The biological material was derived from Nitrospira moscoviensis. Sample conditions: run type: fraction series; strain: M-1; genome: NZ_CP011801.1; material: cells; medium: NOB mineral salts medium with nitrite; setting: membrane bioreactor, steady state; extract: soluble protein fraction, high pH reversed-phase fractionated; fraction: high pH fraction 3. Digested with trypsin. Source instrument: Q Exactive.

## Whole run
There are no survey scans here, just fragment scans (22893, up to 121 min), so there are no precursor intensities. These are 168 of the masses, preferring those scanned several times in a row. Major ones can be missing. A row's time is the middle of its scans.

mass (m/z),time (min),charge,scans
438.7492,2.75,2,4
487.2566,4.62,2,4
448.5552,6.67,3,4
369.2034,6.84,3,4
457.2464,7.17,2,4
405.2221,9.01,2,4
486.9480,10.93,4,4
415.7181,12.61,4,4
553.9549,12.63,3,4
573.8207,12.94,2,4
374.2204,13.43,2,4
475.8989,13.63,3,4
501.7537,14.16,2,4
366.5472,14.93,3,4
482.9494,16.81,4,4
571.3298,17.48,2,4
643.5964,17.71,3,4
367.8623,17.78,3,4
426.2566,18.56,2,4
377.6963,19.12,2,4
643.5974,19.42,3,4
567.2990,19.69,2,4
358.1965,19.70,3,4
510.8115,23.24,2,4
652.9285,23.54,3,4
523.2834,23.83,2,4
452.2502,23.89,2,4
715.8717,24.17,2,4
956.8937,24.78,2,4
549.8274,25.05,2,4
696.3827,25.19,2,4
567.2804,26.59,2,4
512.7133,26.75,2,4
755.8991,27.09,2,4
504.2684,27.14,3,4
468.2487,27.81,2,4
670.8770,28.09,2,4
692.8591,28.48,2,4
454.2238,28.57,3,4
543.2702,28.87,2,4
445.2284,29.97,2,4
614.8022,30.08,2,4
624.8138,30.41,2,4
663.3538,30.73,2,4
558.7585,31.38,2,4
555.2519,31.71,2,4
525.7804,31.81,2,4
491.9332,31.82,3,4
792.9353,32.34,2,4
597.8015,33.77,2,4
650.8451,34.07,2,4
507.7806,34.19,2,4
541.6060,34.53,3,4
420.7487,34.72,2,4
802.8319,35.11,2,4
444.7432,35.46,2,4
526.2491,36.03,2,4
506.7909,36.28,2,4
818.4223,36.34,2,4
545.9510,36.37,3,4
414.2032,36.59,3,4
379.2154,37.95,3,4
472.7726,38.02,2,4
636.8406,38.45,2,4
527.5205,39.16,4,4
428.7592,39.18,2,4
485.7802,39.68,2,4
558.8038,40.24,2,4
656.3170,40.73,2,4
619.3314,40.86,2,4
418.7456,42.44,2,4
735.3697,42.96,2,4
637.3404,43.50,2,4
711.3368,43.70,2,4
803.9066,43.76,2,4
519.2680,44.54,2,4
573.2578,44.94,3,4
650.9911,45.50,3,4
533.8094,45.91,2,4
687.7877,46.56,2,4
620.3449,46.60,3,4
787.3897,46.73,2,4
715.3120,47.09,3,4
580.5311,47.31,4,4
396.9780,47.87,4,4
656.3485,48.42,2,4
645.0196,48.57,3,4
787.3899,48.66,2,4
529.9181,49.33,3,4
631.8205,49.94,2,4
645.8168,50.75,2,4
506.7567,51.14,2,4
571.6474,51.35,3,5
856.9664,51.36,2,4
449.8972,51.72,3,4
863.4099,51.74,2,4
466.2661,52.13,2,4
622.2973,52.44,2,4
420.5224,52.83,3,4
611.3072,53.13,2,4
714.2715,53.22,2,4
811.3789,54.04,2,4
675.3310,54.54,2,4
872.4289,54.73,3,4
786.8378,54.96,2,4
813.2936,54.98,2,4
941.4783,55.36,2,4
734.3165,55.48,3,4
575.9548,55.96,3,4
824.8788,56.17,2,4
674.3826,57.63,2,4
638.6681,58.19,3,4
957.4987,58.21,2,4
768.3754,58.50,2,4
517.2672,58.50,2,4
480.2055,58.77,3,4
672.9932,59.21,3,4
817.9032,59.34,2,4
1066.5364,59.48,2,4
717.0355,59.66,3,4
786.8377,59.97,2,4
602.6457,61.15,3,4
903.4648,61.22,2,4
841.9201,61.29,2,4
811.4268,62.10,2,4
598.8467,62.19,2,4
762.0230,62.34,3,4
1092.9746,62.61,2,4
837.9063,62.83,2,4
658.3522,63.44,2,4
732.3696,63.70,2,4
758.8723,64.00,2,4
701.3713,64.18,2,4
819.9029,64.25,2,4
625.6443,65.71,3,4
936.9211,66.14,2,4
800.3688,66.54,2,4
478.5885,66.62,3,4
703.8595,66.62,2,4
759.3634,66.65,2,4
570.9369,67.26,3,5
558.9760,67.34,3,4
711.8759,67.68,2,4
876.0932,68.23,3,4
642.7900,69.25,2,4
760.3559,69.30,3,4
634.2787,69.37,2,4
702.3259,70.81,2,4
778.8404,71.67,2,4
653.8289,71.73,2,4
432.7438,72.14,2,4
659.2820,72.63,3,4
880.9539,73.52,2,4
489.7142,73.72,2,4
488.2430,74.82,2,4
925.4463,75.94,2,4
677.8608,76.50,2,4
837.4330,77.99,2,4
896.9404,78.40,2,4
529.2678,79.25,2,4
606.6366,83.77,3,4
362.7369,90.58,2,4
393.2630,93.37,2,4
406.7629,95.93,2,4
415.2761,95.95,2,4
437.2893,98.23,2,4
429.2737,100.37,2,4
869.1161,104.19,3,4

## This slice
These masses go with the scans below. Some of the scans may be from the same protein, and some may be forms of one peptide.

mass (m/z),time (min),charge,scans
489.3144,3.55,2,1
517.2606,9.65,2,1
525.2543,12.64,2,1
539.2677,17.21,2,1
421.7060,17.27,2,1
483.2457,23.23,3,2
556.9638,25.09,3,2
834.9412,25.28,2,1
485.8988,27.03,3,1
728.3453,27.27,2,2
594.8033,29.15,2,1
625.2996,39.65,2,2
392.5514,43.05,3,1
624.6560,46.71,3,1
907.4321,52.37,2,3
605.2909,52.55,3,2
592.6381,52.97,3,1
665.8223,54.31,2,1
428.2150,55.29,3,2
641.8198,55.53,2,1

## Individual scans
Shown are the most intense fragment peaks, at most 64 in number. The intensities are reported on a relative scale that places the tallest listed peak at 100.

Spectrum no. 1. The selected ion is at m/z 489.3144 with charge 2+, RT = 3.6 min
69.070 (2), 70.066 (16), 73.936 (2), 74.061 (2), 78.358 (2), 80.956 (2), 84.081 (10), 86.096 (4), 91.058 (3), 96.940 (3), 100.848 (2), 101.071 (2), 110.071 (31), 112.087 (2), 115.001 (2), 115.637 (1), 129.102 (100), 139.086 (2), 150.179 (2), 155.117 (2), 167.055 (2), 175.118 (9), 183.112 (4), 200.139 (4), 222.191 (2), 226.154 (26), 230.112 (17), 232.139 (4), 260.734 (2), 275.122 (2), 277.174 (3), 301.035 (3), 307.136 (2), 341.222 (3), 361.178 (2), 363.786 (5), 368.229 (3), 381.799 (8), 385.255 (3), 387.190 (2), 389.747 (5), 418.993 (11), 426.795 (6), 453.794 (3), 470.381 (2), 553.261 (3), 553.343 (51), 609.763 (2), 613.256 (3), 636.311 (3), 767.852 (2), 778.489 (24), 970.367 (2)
Peptide candidates: {"AKPKPAPLR": "firm, 99%"}
Protein: Thiamine thiazole synthase (thi4, A0A0K2G8T3)
Labelled peaks:
553.34  y5
778.49  y7
70.07  imm(P)
84.08  imm(K-NH3)
175.12  y1
389.75  y7++
86.10  imm(L/I)
183.11  b2-NH3
200.14  b2
453.79  y8++
341.22  y6++
368.23  y3-NH3
277.17  y5++
385.26  y3
112.09  imm(R-NH3)

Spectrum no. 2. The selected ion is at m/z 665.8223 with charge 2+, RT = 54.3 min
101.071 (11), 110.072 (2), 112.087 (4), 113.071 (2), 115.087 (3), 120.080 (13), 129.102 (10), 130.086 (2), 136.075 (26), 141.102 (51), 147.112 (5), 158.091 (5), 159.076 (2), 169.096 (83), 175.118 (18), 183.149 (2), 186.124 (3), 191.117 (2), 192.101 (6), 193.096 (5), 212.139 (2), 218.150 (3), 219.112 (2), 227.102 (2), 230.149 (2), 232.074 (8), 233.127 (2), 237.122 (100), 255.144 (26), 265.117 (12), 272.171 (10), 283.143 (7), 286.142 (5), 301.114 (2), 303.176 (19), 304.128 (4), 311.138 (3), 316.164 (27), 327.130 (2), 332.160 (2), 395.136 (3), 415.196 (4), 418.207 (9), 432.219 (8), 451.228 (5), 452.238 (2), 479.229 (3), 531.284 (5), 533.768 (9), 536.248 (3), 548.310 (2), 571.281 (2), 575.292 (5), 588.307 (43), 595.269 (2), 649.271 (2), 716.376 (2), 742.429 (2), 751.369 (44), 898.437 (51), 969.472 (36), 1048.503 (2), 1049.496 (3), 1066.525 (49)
Peptide candidates: {"TYPAFYGVEGAR": "firm, 99%"}
Protein: Geranylgeranyl pyrophosphate synthase, chloroplastic (GGPS, A0A0K2G8U0)
Labelled peaks:
237.12  a2
169.10  int. PA
141.10  int. PA-CO
898.44  y8
1066.53  y10
751.37  y7
588.31  y6
969.47  y9
316.16  int. PAF
136.08  imm(Y)
303.18  y3
175.12  y1
120.08  imm(F)
265.12  b2
533.77  y10++
432.22  y4
283.14  int. FY-CO
158.09  y1-NH3
531.28  y5
286.14  y6-NH3++
112.09  imm(R-NH3)
415.20  b4-H2O
479.23  int. YPAF
1049.50  y10-NH3
536.25  int. PAFYG
311.14  int. FY
191.12  int. AF-CO
332.16  int. YPA
219.11  int. AF
571.28  y6-NH3

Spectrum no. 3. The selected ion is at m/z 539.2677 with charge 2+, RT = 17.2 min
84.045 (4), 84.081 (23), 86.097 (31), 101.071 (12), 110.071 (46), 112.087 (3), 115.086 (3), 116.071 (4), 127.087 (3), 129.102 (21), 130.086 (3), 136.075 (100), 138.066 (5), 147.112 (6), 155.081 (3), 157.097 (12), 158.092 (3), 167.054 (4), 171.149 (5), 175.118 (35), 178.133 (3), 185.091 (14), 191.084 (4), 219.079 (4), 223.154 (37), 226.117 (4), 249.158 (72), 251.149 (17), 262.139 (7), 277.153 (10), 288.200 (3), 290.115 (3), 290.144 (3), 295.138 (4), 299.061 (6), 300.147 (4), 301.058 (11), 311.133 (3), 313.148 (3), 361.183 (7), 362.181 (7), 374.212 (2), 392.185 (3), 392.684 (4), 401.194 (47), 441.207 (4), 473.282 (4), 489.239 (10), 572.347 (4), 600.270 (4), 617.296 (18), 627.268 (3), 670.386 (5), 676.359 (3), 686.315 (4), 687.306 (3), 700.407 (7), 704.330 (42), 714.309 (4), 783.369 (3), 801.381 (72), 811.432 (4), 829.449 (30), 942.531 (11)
Peptide candidates: {"YLPSQQADR": "firm, 99%"}
Protein: 3-oxoacyl-[acyl-carrier-protein] synthase 2 (fabF, A0A0K2GCE9)
Labelled peaks:
136.08  imm(Y)
801.38  y7
249.16  a2
401.19  y7++
704.33  y6
175.12  y1
86.10  imm(L/I)
617.30  y5
185.09  int. PS
101.07  imm(Q)
157.10  int. PS-CO
489.24  y4
277.15  b2
361.18  y3
300.15  y5-H2O++
600.27  y5-NH3
84.05  imm(Q-NH3)
686.32  y6-H2O
295.14  int. PSQ-H2O
441.21  int. PSQQ
392.68  y7-NH3++
313.15  int. PSQ
112.09  imm(R-NH3)
158.09  y1-NH3
392.19  y7-H2O++
290.14  y2
627.27  int. PSQQAD
783.37  y7-H2O
687.31  y6-NH3

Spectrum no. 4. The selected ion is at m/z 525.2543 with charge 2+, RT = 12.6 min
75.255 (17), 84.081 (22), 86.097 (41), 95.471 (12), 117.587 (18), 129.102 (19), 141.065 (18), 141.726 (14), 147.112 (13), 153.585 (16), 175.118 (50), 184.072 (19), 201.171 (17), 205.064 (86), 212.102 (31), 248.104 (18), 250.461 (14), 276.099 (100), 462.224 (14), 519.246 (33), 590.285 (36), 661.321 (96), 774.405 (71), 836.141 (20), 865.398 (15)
Peptide candidates: {"M[Oxidation]GAIAAGATDR": "firm, 99%"}
Protein: Geranylgeranyl pyrophosphate synthase, chloroplastic (GGPS, A0A0K2G8U0)
Labelled peaks:
276.10  b3
661.32  y7
205.06  b2
774.41  y8
175.12  y1
86.10  imm(L/I)
590.29  y6
519.25  y5
212.10  b3-CH4SO
141.07  b2-CH4SO
248.10  a3
462.22  y4

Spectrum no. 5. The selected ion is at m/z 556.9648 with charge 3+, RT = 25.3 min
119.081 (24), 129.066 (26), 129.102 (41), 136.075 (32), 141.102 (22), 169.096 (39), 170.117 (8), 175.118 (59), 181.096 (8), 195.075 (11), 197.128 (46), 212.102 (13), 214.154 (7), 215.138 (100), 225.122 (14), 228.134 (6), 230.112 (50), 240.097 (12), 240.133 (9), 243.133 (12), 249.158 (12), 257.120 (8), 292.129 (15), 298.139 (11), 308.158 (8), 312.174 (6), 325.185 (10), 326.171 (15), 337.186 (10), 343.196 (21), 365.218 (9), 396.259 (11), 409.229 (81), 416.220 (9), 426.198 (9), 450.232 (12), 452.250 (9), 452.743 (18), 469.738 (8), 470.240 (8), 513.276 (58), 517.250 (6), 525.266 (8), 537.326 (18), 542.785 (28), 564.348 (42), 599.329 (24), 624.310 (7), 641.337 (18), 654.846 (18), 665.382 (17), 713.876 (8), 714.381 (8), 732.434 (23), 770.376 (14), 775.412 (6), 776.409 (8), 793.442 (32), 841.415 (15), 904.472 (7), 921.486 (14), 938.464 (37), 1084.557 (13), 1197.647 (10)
Peptide candidates: {"EITQLYQQQKPHR": "firm, 99%"}
Protein: 3-oxoacyl-[acyl-carrier-protein] synthase 2 (fabF, A0A0K2GCE9)
Labelled peaks:
215.14  a2
409.23  y3
175.12  y1
513.28  int. QQQK
230.11  int. TQ
793.44  y6
136.08  imm(Y)
542.79  y8++
599.33  y9++
343.20  int. ITQ
654.85  y10-NH3++
452.74  y7-NH3++
537.33  y4
665.38  y5
326.17  b3-H2O
292.13  int. YQ
225.12  b2-H2O
212.10  int. TQ-H2O
1084.56  y8
243.13  b2
1197.65  y9
325.19  int. ITQ-H2O
714.38  y11++ isotope
713.88  y11++
776.41  y6-NH3
904.47  y7-NH3
312.17  y2

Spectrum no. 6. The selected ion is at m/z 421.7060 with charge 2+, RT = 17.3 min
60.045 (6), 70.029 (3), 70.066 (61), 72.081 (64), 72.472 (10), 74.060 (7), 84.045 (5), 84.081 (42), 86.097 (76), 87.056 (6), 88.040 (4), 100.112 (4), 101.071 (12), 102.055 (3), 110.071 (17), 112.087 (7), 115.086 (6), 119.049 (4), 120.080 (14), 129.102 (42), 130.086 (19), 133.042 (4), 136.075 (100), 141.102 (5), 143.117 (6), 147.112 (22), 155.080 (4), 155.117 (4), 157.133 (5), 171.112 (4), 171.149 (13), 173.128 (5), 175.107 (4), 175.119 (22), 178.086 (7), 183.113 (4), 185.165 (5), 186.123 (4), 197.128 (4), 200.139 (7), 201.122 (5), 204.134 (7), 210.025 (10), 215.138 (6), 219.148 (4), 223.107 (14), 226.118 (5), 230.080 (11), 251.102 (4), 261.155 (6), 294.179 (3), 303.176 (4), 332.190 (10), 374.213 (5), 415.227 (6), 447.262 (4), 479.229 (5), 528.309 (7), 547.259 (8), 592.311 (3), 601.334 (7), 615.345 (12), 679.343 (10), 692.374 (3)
Peptide candidates: {"YSLM[Oxidation]AGGK": "firm, 99%"}
Protein: Geranylgeranyl pyrophosphate synthase, chloroplastic (GGPS, A0A0K2G8U0)
Labelled peaks:
136.08  imm(Y)
86.10  imm(L/I)
84.08  imm(K-NH3)
129.10  y1-H2O
147.11  y1
130.09  y1-NH3
223.11  a2
615.35  y7-CH4SO
679.34  y7
332.19  y4
528.31  y6-CH4SO
204.13  y2
415.23  y5-CH4SO
60.05  imm(S)
261.16  y3
479.23  y5
251.10  b2
186.12  y2-H2O
592.31  y6

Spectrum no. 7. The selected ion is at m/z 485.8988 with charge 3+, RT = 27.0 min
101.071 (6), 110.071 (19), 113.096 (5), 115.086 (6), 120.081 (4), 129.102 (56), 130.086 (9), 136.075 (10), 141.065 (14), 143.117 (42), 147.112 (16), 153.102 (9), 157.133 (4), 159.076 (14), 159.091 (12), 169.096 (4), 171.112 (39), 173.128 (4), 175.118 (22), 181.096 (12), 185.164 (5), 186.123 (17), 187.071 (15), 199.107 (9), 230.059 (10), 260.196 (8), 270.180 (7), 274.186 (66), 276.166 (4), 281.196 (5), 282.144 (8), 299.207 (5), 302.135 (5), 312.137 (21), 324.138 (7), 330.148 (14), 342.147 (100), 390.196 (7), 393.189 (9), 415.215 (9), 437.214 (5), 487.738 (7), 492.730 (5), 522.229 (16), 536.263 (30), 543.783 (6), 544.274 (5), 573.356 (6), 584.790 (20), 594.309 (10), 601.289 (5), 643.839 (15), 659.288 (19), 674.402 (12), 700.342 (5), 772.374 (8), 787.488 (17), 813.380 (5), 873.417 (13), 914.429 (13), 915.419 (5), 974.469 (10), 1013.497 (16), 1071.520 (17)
Peptide candidates: {"ADTPPTTLHESMR": "firm, 99%"}
Protein: Geranylgeranyl pyrophosphate synthase, chloroplastic (GGPS, A0A0K2G8U0)
Labelled peaks:
536.26  y9++
175.12  y1
584.79  y10++
659.29  y5
110.07  imm(H)
1071.52  y9
522.23  y4
187.07  b2
159.08  a2
330.15  y5++
873.42  y7
974.47  y8
393.19  y3
772.37  y6
390.20  y10+++
487.74  y8++
437.21  y7++
Further peaks fit a co-eluting peptide: GKLTAEILK (2+, m/z 486.81): y1 147.11, b2 186.12, y2 260.20, b3 299.21, y5 573.36, y6 674.40, y7 787.49

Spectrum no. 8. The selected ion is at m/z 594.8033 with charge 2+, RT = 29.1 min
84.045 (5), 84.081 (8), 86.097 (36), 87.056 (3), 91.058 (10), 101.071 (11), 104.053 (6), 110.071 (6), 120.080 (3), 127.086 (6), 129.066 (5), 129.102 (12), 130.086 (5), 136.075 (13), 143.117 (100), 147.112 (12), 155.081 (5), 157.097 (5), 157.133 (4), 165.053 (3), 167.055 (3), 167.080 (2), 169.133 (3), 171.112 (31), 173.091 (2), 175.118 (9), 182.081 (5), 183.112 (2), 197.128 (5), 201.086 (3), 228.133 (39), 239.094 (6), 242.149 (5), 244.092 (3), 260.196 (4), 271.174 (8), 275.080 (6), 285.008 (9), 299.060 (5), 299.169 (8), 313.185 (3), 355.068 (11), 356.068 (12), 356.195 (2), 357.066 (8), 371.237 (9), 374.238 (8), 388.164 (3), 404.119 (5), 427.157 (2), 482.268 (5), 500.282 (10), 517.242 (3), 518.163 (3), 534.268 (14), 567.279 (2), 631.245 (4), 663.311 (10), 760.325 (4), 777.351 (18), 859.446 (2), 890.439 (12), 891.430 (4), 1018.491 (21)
Peptide candidates: {"AVGALNEC[Carbamidomethyl]NIK": "firm, 99%"}
Protein: Phosphoenolpyruvate mutase (pepM, A0A0K2G853)
Labelled peaks:
143.12  a2
228.13  b3
86.10  imm(L/I)
171.11  b2
1018.49  y9
777.35  y6
534.27  y4
147.11  y1
890.44  y7
129.10  y1-H2O
101.07  int. GA-CO
663.31  y5
299.17  b4
271.17  a4
84.08  imm(K-NH3)
374.24  y3
275.08  int. C[Carbamidomethyl]N
404.12  int. NEC[Carbamidomethyl]
242.15  int. GAL
84.05  imm(E-H2O)
129.07  int. GA
130.09  y1-NH3
157.10  int. VG
760.33  y6-NH3
260.20  y2
244.09  int. NE
87.06  imm(N)
388.16  int. C[Carbamidomethyl]NI
517.24  y4-NH3
518.16  int. NEC[Carbamidomethyl]N

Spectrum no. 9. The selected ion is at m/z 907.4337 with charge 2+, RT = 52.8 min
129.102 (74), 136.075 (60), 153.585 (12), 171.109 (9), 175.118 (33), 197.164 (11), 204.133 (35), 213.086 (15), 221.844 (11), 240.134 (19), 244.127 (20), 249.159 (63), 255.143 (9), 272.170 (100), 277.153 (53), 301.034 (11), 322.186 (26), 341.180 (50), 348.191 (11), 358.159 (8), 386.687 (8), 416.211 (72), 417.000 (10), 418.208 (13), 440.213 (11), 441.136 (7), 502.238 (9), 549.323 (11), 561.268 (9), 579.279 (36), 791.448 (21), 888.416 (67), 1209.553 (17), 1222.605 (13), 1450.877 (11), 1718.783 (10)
Peptide candidates: {"YLAEKETWVDYPDKG": "firm, 99%"}
Protein: Uncharacterized protein (NITMOv2_0635, A0A0K2G7X3)
Labelled peaks:
416.21  y4
249.16  a2
136.08  imm(Y)
277.15  b2
341.18  int. PDK
579.28  y5
204.13  y2
1209.55  y10
418.21  b7++
348.19  b3
561.27  y5-H2O
502.24  b8-H2O++

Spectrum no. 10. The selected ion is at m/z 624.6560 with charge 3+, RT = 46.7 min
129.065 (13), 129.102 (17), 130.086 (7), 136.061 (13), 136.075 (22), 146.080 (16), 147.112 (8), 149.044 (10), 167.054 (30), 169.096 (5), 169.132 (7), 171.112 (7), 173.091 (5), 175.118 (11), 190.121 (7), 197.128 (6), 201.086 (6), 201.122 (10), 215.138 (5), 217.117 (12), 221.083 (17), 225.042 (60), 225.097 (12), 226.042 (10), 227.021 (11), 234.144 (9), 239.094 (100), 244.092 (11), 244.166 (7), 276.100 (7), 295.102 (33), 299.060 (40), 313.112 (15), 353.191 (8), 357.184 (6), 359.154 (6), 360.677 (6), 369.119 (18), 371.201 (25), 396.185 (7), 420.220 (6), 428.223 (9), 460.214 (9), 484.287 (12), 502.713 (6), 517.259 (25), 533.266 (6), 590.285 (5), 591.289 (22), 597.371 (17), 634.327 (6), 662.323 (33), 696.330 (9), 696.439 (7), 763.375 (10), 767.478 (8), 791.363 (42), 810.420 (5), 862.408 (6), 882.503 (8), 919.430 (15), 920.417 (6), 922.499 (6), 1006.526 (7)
Peptide candidates: {"RAEAYAEAGADAVLIHSK": "firm, 99%"}
Protein: Phosphoenolpyruvate mutase (pepM, A0A0K2G853)
Labelled peaks:
791.36  b7
662.32  b6
371.20  y3
136.08  imm(Y)
591.29  b5
129.10  y1-H2O
597.37  y5
919.43  b9
217.12  y2-NH3
484.29  y4
244.09  int. GAD
763.38  a7
428.22  b4
460.21  b9++
234.14  y2
767.48  y7
882.50  y8
147.11  y1
353.19  y3-H2O
396.19  b7++
696.44  y6
130.09  y1-NH3
634.33  a6
862.41  b8
357.18  b3

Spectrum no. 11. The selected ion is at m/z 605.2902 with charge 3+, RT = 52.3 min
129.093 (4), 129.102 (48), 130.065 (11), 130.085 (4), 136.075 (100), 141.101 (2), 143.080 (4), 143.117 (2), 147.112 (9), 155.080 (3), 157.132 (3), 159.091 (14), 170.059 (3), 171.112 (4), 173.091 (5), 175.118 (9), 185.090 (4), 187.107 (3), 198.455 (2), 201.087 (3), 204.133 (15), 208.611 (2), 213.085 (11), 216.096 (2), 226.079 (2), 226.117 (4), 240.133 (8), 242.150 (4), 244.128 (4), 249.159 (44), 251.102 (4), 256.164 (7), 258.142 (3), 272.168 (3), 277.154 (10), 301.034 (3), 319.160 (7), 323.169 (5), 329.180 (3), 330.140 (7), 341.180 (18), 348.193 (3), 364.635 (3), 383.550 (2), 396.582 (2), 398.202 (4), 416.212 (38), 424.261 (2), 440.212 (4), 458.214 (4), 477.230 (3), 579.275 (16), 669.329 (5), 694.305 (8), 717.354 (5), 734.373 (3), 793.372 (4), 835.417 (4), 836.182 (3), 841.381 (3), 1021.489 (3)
Same neutral mass as scan 9, in a different charge state and at about the same time. Recurring here: that scan's b2, b3, y2, y4 and y5.
Peptide candidates: {"YLAEKETWVDYPDKG": "firm, 99%"}
Protein: Uncharacterized protein (NITMOv2_0635, A0A0K2G7X3)
Labelled peaks:
136.08  imm(Y)
249.16  a2
416.21  y4
341.18  int. PDK
579.28  y5
204.13  y2
159.09  imm(W)
213.09  int. PD
277.15  b2
694.31  y6
240.13  int. EK-H2O
319.16  y3
173.09  int. AE-CO
717.35  b6-NH3
669.33  y11++
244.13  int. DK
398.20  y4-H2O
835.42  b7
793.37  y7
185.09  int. PD-CO
258.14  int. EK
187.11  y2-NH3
734.37  b6
1021.49  b8
329.18  int. AEK
477.23  b4
201.09  int. AE
348.19  b3
208.61  y4++

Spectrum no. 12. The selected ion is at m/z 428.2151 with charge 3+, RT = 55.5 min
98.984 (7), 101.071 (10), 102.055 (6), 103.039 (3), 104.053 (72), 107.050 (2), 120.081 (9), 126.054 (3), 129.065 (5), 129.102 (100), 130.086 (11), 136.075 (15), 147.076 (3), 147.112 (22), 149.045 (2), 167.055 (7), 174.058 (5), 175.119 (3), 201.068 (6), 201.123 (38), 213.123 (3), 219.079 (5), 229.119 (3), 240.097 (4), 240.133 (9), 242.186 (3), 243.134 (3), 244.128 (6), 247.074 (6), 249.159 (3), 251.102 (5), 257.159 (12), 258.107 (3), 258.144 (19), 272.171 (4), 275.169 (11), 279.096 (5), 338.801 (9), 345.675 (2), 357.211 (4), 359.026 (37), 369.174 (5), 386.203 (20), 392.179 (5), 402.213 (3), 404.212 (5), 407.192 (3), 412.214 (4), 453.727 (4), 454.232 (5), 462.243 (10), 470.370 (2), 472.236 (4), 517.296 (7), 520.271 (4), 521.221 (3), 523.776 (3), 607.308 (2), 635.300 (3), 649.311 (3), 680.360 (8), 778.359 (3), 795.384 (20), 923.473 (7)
Peptide candidates: {"MDIKDYLEQK": "firm, 99%"}
Protein: Geranylgeranyl pyrophosphate synthase, chloroplastic (GGPS, A0A0K2G8U0)
Labelled peaks:
129.10  y1-H2O
104.05  imm(M)
147.11  y1
795.38  y6
386.20  y3-H2O
258.14  y2-NH3
136.08  imm(Y)
257.16  y2-H2O
130.09  y1-NH3
275.17  y2
462.24  y7++
101.07  imm(Q)
680.36  y5
517.30  y4
923.47  y7
102.06  imm(E)
247.07  b2
392.18  int. DYL
219.08  a2
404.21  y3
357.21  int. DIK
453.73  y7-NH3++
472.24  int. DIKD
520.27  int. IKDY
778.36  y6-NH3
407.19  int. KDY
521.22  int. DYLE

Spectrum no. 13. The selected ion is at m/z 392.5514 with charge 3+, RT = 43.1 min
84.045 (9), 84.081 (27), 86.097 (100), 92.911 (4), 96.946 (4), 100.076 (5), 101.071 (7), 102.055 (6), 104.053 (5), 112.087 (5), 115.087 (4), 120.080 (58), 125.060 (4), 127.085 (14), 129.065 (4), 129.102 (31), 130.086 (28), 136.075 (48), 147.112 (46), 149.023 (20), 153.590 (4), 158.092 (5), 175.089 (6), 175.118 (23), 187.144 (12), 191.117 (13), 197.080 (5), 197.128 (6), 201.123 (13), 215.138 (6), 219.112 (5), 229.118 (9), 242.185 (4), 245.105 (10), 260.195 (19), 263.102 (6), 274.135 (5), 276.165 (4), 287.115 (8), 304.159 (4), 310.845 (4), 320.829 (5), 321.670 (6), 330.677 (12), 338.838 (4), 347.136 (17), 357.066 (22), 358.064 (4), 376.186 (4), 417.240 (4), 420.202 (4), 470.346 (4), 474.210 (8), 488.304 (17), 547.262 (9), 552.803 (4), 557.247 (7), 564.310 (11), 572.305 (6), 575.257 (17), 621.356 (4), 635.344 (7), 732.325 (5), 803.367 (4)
Peptide candidates: {"AMRDTLDIIK": "firm, 99%"}
Protein: Phosphoenolpyruvate mutase (pepM, A0A0K2G853)
Labelled peaks:
86.10  imm(L/I)
147.11  y1
129.10  y1-H2O
130.09  y1-NH3
84.08  imm(K-NH3)
260.20  y2
488.30  y4
575.26  b5
187.14  y3++
547.26  a5
474.21  b4
557.25  b5-H2O
175.09  a2
112.09  imm(R-NH3)
104.05  imm(M)
242.19  y2-H2O
803.37  b7
552.80  y9++

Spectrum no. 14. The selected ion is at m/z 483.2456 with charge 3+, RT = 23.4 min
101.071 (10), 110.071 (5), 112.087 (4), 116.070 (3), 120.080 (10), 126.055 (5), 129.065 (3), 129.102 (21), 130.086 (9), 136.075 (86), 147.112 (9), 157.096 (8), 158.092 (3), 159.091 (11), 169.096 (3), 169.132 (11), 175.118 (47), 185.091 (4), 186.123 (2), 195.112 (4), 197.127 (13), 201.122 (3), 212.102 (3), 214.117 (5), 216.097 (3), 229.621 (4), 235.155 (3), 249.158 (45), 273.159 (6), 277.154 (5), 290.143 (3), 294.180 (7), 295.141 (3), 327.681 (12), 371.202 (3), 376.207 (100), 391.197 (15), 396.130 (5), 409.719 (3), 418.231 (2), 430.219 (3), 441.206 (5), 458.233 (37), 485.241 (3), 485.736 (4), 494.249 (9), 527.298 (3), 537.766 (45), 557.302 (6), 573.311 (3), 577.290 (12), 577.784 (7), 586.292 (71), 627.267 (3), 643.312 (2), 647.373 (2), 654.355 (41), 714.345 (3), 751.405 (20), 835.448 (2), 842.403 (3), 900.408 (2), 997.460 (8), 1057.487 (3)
Relative to scan 3, this peptide measures about 370.19 Da heavier. The peaks in common include that scan's b2, y1 and y2. Moved by the same mass, divided by the ion's charge: that scan's y7++ to 586.29 (y10++ here).
Peptide candidates: {"YLPSQQADRVDR": "firm, 99%"}
Protein: 3-oxoacyl-[acyl-carrier-protein] synthase 2 (fabF, A0A0K2GCE9)
Labelled peaks:
136.08  imm(Y)
586.29  y10++
175.12  y1
537.77  y9++
249.16  a2
391.20  y10+++
577.29  y10-H2O++
101.07  imm(Q)
494.25  y8++
157.10  int. PS-CO
577.78  y10-NH3++
273.16  y4++
277.15  b2
441.21  int. PSQQ
485.74  y8-NH3++
185.09  int. PS
195.11  y3++
112.09  imm(R-NH3)
158.09  y1-NH3
371.20  y3-H2O
527.30  y4-H2O
1057.49  y9-NH3
290.14  y2
216.10  int. SQ
430.22  y7++
627.27  int. PSQQAD
714.35  y6-NH3
485.24  y8-H2O++
842.40  y7-NH3
643.31  y5-NH3

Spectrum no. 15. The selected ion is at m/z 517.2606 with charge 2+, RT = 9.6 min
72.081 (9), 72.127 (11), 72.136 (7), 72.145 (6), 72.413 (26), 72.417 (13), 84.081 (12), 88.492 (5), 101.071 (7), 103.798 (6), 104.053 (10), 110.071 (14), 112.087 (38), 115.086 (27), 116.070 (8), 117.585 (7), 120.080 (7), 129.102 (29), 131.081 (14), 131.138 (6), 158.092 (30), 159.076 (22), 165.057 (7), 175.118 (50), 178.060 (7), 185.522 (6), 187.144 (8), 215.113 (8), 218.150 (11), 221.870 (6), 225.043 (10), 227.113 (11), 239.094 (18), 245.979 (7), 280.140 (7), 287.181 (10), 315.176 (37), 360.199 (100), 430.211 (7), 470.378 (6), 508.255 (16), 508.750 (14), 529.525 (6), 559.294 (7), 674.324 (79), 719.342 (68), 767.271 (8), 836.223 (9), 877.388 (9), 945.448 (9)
Peptide candidates: {"ASRPFDQGR": "good, 95%"}
Protein: 3-oxoacyl-[acyl-carrier-protein] synthase 2 (fabF, A0A0K2GCE9)
Labelled peaks:
360.20  y3
674.32  b6
719.34  y6
175.12  y1
112.09  imm(R-NH3)
315.18  b3
158.09  y1-NH3
159.08  b2
508.26  p-H2O++
508.75  p-NH3++
131.08  a2
287.18  a3
945.45  y8-NH3
215.11  y2-NH3
430.21  b8++
101.07  imm(Q)
559.29  b5
120.08  imm(F)

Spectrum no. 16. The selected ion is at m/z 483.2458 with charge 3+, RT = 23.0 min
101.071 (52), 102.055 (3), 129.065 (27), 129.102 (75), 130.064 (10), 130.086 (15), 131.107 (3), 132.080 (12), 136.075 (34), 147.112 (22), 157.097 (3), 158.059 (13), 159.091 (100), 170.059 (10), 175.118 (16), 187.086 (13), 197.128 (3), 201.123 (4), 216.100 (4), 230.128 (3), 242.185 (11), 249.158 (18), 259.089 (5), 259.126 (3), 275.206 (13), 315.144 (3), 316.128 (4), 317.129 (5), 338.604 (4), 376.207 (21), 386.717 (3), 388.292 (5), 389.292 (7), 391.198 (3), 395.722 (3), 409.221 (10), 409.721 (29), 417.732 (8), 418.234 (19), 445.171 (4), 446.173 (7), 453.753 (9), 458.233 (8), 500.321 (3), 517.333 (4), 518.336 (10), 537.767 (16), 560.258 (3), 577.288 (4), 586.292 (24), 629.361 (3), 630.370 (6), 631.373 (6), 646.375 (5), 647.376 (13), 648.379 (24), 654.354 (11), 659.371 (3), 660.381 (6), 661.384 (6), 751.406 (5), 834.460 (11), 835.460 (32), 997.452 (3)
The same precursor as scan 14 and at about the same time. Shared peaks include that scan's y1, y9++, y10++ and y10+++.
Peptide candidates: {"YLPSQQADRVDR": "good, 90%"}
Protein: 3-oxoacyl-[acyl-carrier-protein] synthase 2 (fabF, A0A0K2GCE9)
Labelled peaks:
101.07  imm(Q)
136.08  imm(Y)
586.29  y10++
249.16  a2
175.12  y1
537.77  y9++
577.29  y10-H2O++
391.20  y10+++

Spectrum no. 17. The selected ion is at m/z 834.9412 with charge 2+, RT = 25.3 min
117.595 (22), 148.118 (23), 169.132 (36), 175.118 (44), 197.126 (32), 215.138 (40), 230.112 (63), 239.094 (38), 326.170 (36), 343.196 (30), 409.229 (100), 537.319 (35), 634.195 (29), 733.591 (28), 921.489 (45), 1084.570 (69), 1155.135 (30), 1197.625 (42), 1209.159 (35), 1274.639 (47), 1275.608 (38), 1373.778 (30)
The same neutral mass as scan 5, in a different charge state and at about the same time. Shared peaks include scan 5's y1, y3, y4, y8 and y9.
Peptide candidates: {"EITQLYQQQKPHR": "good, 90%"}
Protein: 3-oxoacyl-[acyl-carrier-protein] synthase 2 (fabF, A0A0K2GCE9)
Labelled peaks:
409.23  y3
1084.57  y8
230.11  int. TQ
921.49  y7
175.12  y1
1197.63  y9
215.14  a2
326.17  b3-H2O
537.32  y4
343.20  int. ITQ

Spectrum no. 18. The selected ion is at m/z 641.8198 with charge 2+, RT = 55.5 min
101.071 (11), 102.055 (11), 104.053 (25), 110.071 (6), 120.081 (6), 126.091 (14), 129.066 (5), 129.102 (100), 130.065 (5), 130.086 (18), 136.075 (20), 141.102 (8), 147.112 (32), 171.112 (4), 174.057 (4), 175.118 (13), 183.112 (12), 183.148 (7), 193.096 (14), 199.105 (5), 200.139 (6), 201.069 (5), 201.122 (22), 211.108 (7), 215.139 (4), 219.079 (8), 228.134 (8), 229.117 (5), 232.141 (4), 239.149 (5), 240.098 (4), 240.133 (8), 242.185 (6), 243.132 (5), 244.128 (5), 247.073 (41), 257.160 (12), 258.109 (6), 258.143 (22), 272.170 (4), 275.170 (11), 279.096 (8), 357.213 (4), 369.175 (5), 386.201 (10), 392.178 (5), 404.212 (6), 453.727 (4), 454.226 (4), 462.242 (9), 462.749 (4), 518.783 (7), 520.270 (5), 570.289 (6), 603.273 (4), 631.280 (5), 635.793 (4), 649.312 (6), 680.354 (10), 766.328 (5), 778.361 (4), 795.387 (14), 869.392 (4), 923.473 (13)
Same neutral mass as scan 12, in a different charge state and at about the same time. Recurring here: scan 12's b2, y1, y2, y3, y5, y6, y7 and y7++.
Peptide candidates: {"MDIKDYLEQK": "firm, 99%"}
Protein: Geranylgeranyl pyrophosphate synthase, chloroplastic (GGPS, A0A0K2G8U0)
Labelled peaks:
129.10  y1-H2O
247.07  b2
147.11  y1
104.05  imm(M)
258.14  y2-NH3
136.08  imm(Y)
130.09  y1-NH3
795.39  y6
923.47  y7
257.16  y2-H2O
275.17  y2
101.07  imm(Q)
102.06  imm(E)
386.20  y3-H2O
680.35  y5
462.24  y7++
219.08  a2
518.78  y8++
404.21  y3
766.33  b6
392.18  int. DYL
520.27  int. IKDY
454.23  y7-NH3++ isotope
778.36  y6-NH3
453.73  y7-NH3++
357.21  int. DIK
603.27  b5

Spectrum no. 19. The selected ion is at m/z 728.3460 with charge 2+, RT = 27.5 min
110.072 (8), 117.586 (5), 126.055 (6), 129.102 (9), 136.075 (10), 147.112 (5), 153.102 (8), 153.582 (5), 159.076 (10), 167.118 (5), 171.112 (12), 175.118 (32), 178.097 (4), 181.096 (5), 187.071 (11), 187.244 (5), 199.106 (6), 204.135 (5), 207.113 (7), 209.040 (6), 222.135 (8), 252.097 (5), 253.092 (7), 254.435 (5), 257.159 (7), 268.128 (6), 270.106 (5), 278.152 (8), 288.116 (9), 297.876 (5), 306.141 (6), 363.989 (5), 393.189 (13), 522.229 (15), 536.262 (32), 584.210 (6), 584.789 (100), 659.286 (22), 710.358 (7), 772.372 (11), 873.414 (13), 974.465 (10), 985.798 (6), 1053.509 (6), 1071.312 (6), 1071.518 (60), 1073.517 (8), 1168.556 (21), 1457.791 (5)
The same neutral mass as scan 7, in a different charge state and at about the same time. Recurring here: scan 7's y4, y5, y6, y7, y8, y9, y9++ and y10++.
Peptide candidates: {"ADTPPTTLHESMR": "firm, 99%"}
Protein: Geranylgeranyl pyrophosphate synthase, chloroplastic (GGPS, A0A0K2G8U0)
Labelled peaks:
584.79  y10++
1071.52  y9
175.12  y1
536.26  y9++
659.29  y5
522.23  y4
873.41  y7
393.19  y3
171.11  int. TP-CO
772.37  y6
187.07  b2
974.47  y8
159.08  a2
288.12  b3
110.07  imm(H)
1053.51  y9-H2O
199.11  int. TP
270.11  b3-H2O
181.10  int. TP-H2O

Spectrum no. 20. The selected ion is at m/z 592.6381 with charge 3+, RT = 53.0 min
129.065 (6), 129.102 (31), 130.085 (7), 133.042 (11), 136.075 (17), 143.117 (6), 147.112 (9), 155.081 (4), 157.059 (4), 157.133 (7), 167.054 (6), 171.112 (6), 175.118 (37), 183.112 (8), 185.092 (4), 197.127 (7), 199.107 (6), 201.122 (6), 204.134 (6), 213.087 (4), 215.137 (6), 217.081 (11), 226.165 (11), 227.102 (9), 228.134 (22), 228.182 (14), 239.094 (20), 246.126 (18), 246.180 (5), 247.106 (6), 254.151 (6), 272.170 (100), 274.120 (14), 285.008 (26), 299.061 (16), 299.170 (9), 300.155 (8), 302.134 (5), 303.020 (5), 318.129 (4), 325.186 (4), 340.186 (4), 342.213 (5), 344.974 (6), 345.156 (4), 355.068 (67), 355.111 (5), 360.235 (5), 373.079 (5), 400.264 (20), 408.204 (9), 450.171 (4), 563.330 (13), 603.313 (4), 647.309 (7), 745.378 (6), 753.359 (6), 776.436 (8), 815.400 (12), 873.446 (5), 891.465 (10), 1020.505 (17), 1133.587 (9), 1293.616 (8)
Peptide candidates: {"AGVAAIC[Carbamidomethyl]IEDNVYPKR": "firm, 99%"}
Protein: Phosphoenolpyruvate mutase (pepM, A0A0K2G853)
Labelled peaks:
175.12  y1
228.13  b3
400.26  y3
1020.51  y8
136.08  imm(Y)
563.33  y4
133.04  imm(C(cam))
891.47  y7
1133.59  y9
299.17  b4
1293.62  y10
776.44  y6
647.31  y10++
129.07  b2
873.45  y7-H2O
345.16  int. AIC[Carbamidomethyl]

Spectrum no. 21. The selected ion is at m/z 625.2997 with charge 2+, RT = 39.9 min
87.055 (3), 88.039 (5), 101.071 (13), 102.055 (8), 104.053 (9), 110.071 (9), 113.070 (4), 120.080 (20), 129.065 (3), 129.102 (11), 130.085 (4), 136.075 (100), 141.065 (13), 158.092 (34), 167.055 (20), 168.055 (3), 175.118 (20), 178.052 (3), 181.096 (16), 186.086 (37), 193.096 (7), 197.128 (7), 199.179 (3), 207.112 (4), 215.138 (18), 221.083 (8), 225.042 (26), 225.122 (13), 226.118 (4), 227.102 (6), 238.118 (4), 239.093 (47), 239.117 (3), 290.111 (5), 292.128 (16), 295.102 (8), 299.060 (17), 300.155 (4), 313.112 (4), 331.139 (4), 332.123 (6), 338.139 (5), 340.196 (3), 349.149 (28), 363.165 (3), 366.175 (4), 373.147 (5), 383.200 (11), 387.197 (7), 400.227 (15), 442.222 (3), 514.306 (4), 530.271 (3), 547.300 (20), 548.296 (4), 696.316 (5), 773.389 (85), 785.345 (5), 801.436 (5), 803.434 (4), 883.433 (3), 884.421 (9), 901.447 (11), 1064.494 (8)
Peptide candidates: {"NAYQPEFPQR": "firm, 99%"}
Protein: Sulfatase-modifying factor enzyme-like domain-containing protein (NITMOv2_4541, A0A0K2GJ04)
Labelled peaks:
136.08  imm(Y)
773.39  y6
186.09  b2
158.09  a2
349.15  b3
547.30  y4
120.08  imm(F)
175.12  y1
292.13  int. YQ
400.23  y3
101.07  imm(Q)
901.45  y7
383.20  y3-NH3
884.42  y7-NH3
102.06  imm(E)
387.20  y6++
332.12  b3-NH3
227.10  int. PE
226.12  int. QP
331.14  b3-H2O
363.17  int. AYQ
530.27  y4-NH3
442.22  y7-H2O++
87.06  a1
883.43  y7-H2O

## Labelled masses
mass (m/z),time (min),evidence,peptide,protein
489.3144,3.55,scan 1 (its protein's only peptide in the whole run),AKPKPAPLR,thi4 (rests on one peptide)
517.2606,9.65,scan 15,ASRPFDQGR,fabF
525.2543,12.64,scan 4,M[Oxidation]GAIAAGATDR,GGPS
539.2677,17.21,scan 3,YLPSQQADR,fabF
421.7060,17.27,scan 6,YSLM[Oxidation]AGGK,GGPS
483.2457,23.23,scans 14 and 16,YLPSQQADRVDR,fabF
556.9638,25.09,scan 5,EITQLYQQQKPHR,fabF
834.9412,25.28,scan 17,EITQLYQQQKPHR,fabF
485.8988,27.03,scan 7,ADTPPTTLHESMR,GGPS
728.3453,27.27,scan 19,ADTPPTTLHESMR,GGPS
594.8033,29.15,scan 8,AVGALNEC[Carbamidomethyl]NIK,pepM
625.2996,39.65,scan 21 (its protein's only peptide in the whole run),NAYQPEFPQR,Sulfatase-modifying factor enzyme-like domain-containing protein (A0A0K2GJ04) (rests on one peptide)
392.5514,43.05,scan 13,AMRDTLDIIK,pepM
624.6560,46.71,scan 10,RAEAYAEAGADAVLIHSK,pepM
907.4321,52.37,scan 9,YLAEKETWVDYPDKG,Uncharacterized protein (A0A0K2G7X3)
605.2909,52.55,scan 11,YLAEKETWVDYPDKG,Uncharacterized protein (A0A0K2G7X3)
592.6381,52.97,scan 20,AGVAAIC[Carbamidomethyl]IEDNVYPKR,pepM
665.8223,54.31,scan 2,TYPAFYGVEGAR,GGPS
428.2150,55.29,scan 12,MDIKDYLEQK,GGPS
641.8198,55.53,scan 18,MDIKDYLEQK,GGPS

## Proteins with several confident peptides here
- Scans 2, 4, 6, 7, 12, 18 and 19: 5 peptides of Geranylgeranyl pyrophosphate synthase, chloroplastic (GGPS, A0A0K2G8U0). These scans cover residues 1-10, 25-45, 194-204 and 250-261 of its 297 residues.
- Scans 3, 5, 14, 15, 16 and 17: 4 peptides of 3-oxoacyl-[acyl-carrier-protein] synthase 2 (fabF, A0A0K2GCE9). These scans cover residues 64-75, 120-132 and 223-231 of its 418 residues.
- Scans 8, 10, 13 and 20: 4 peptides of Phosphoenolpyruvate mutase (pepM, A0A0K2G853). These scans cover residues 103-118, 172-189, 245-254 and 332-342 of its 559 residues.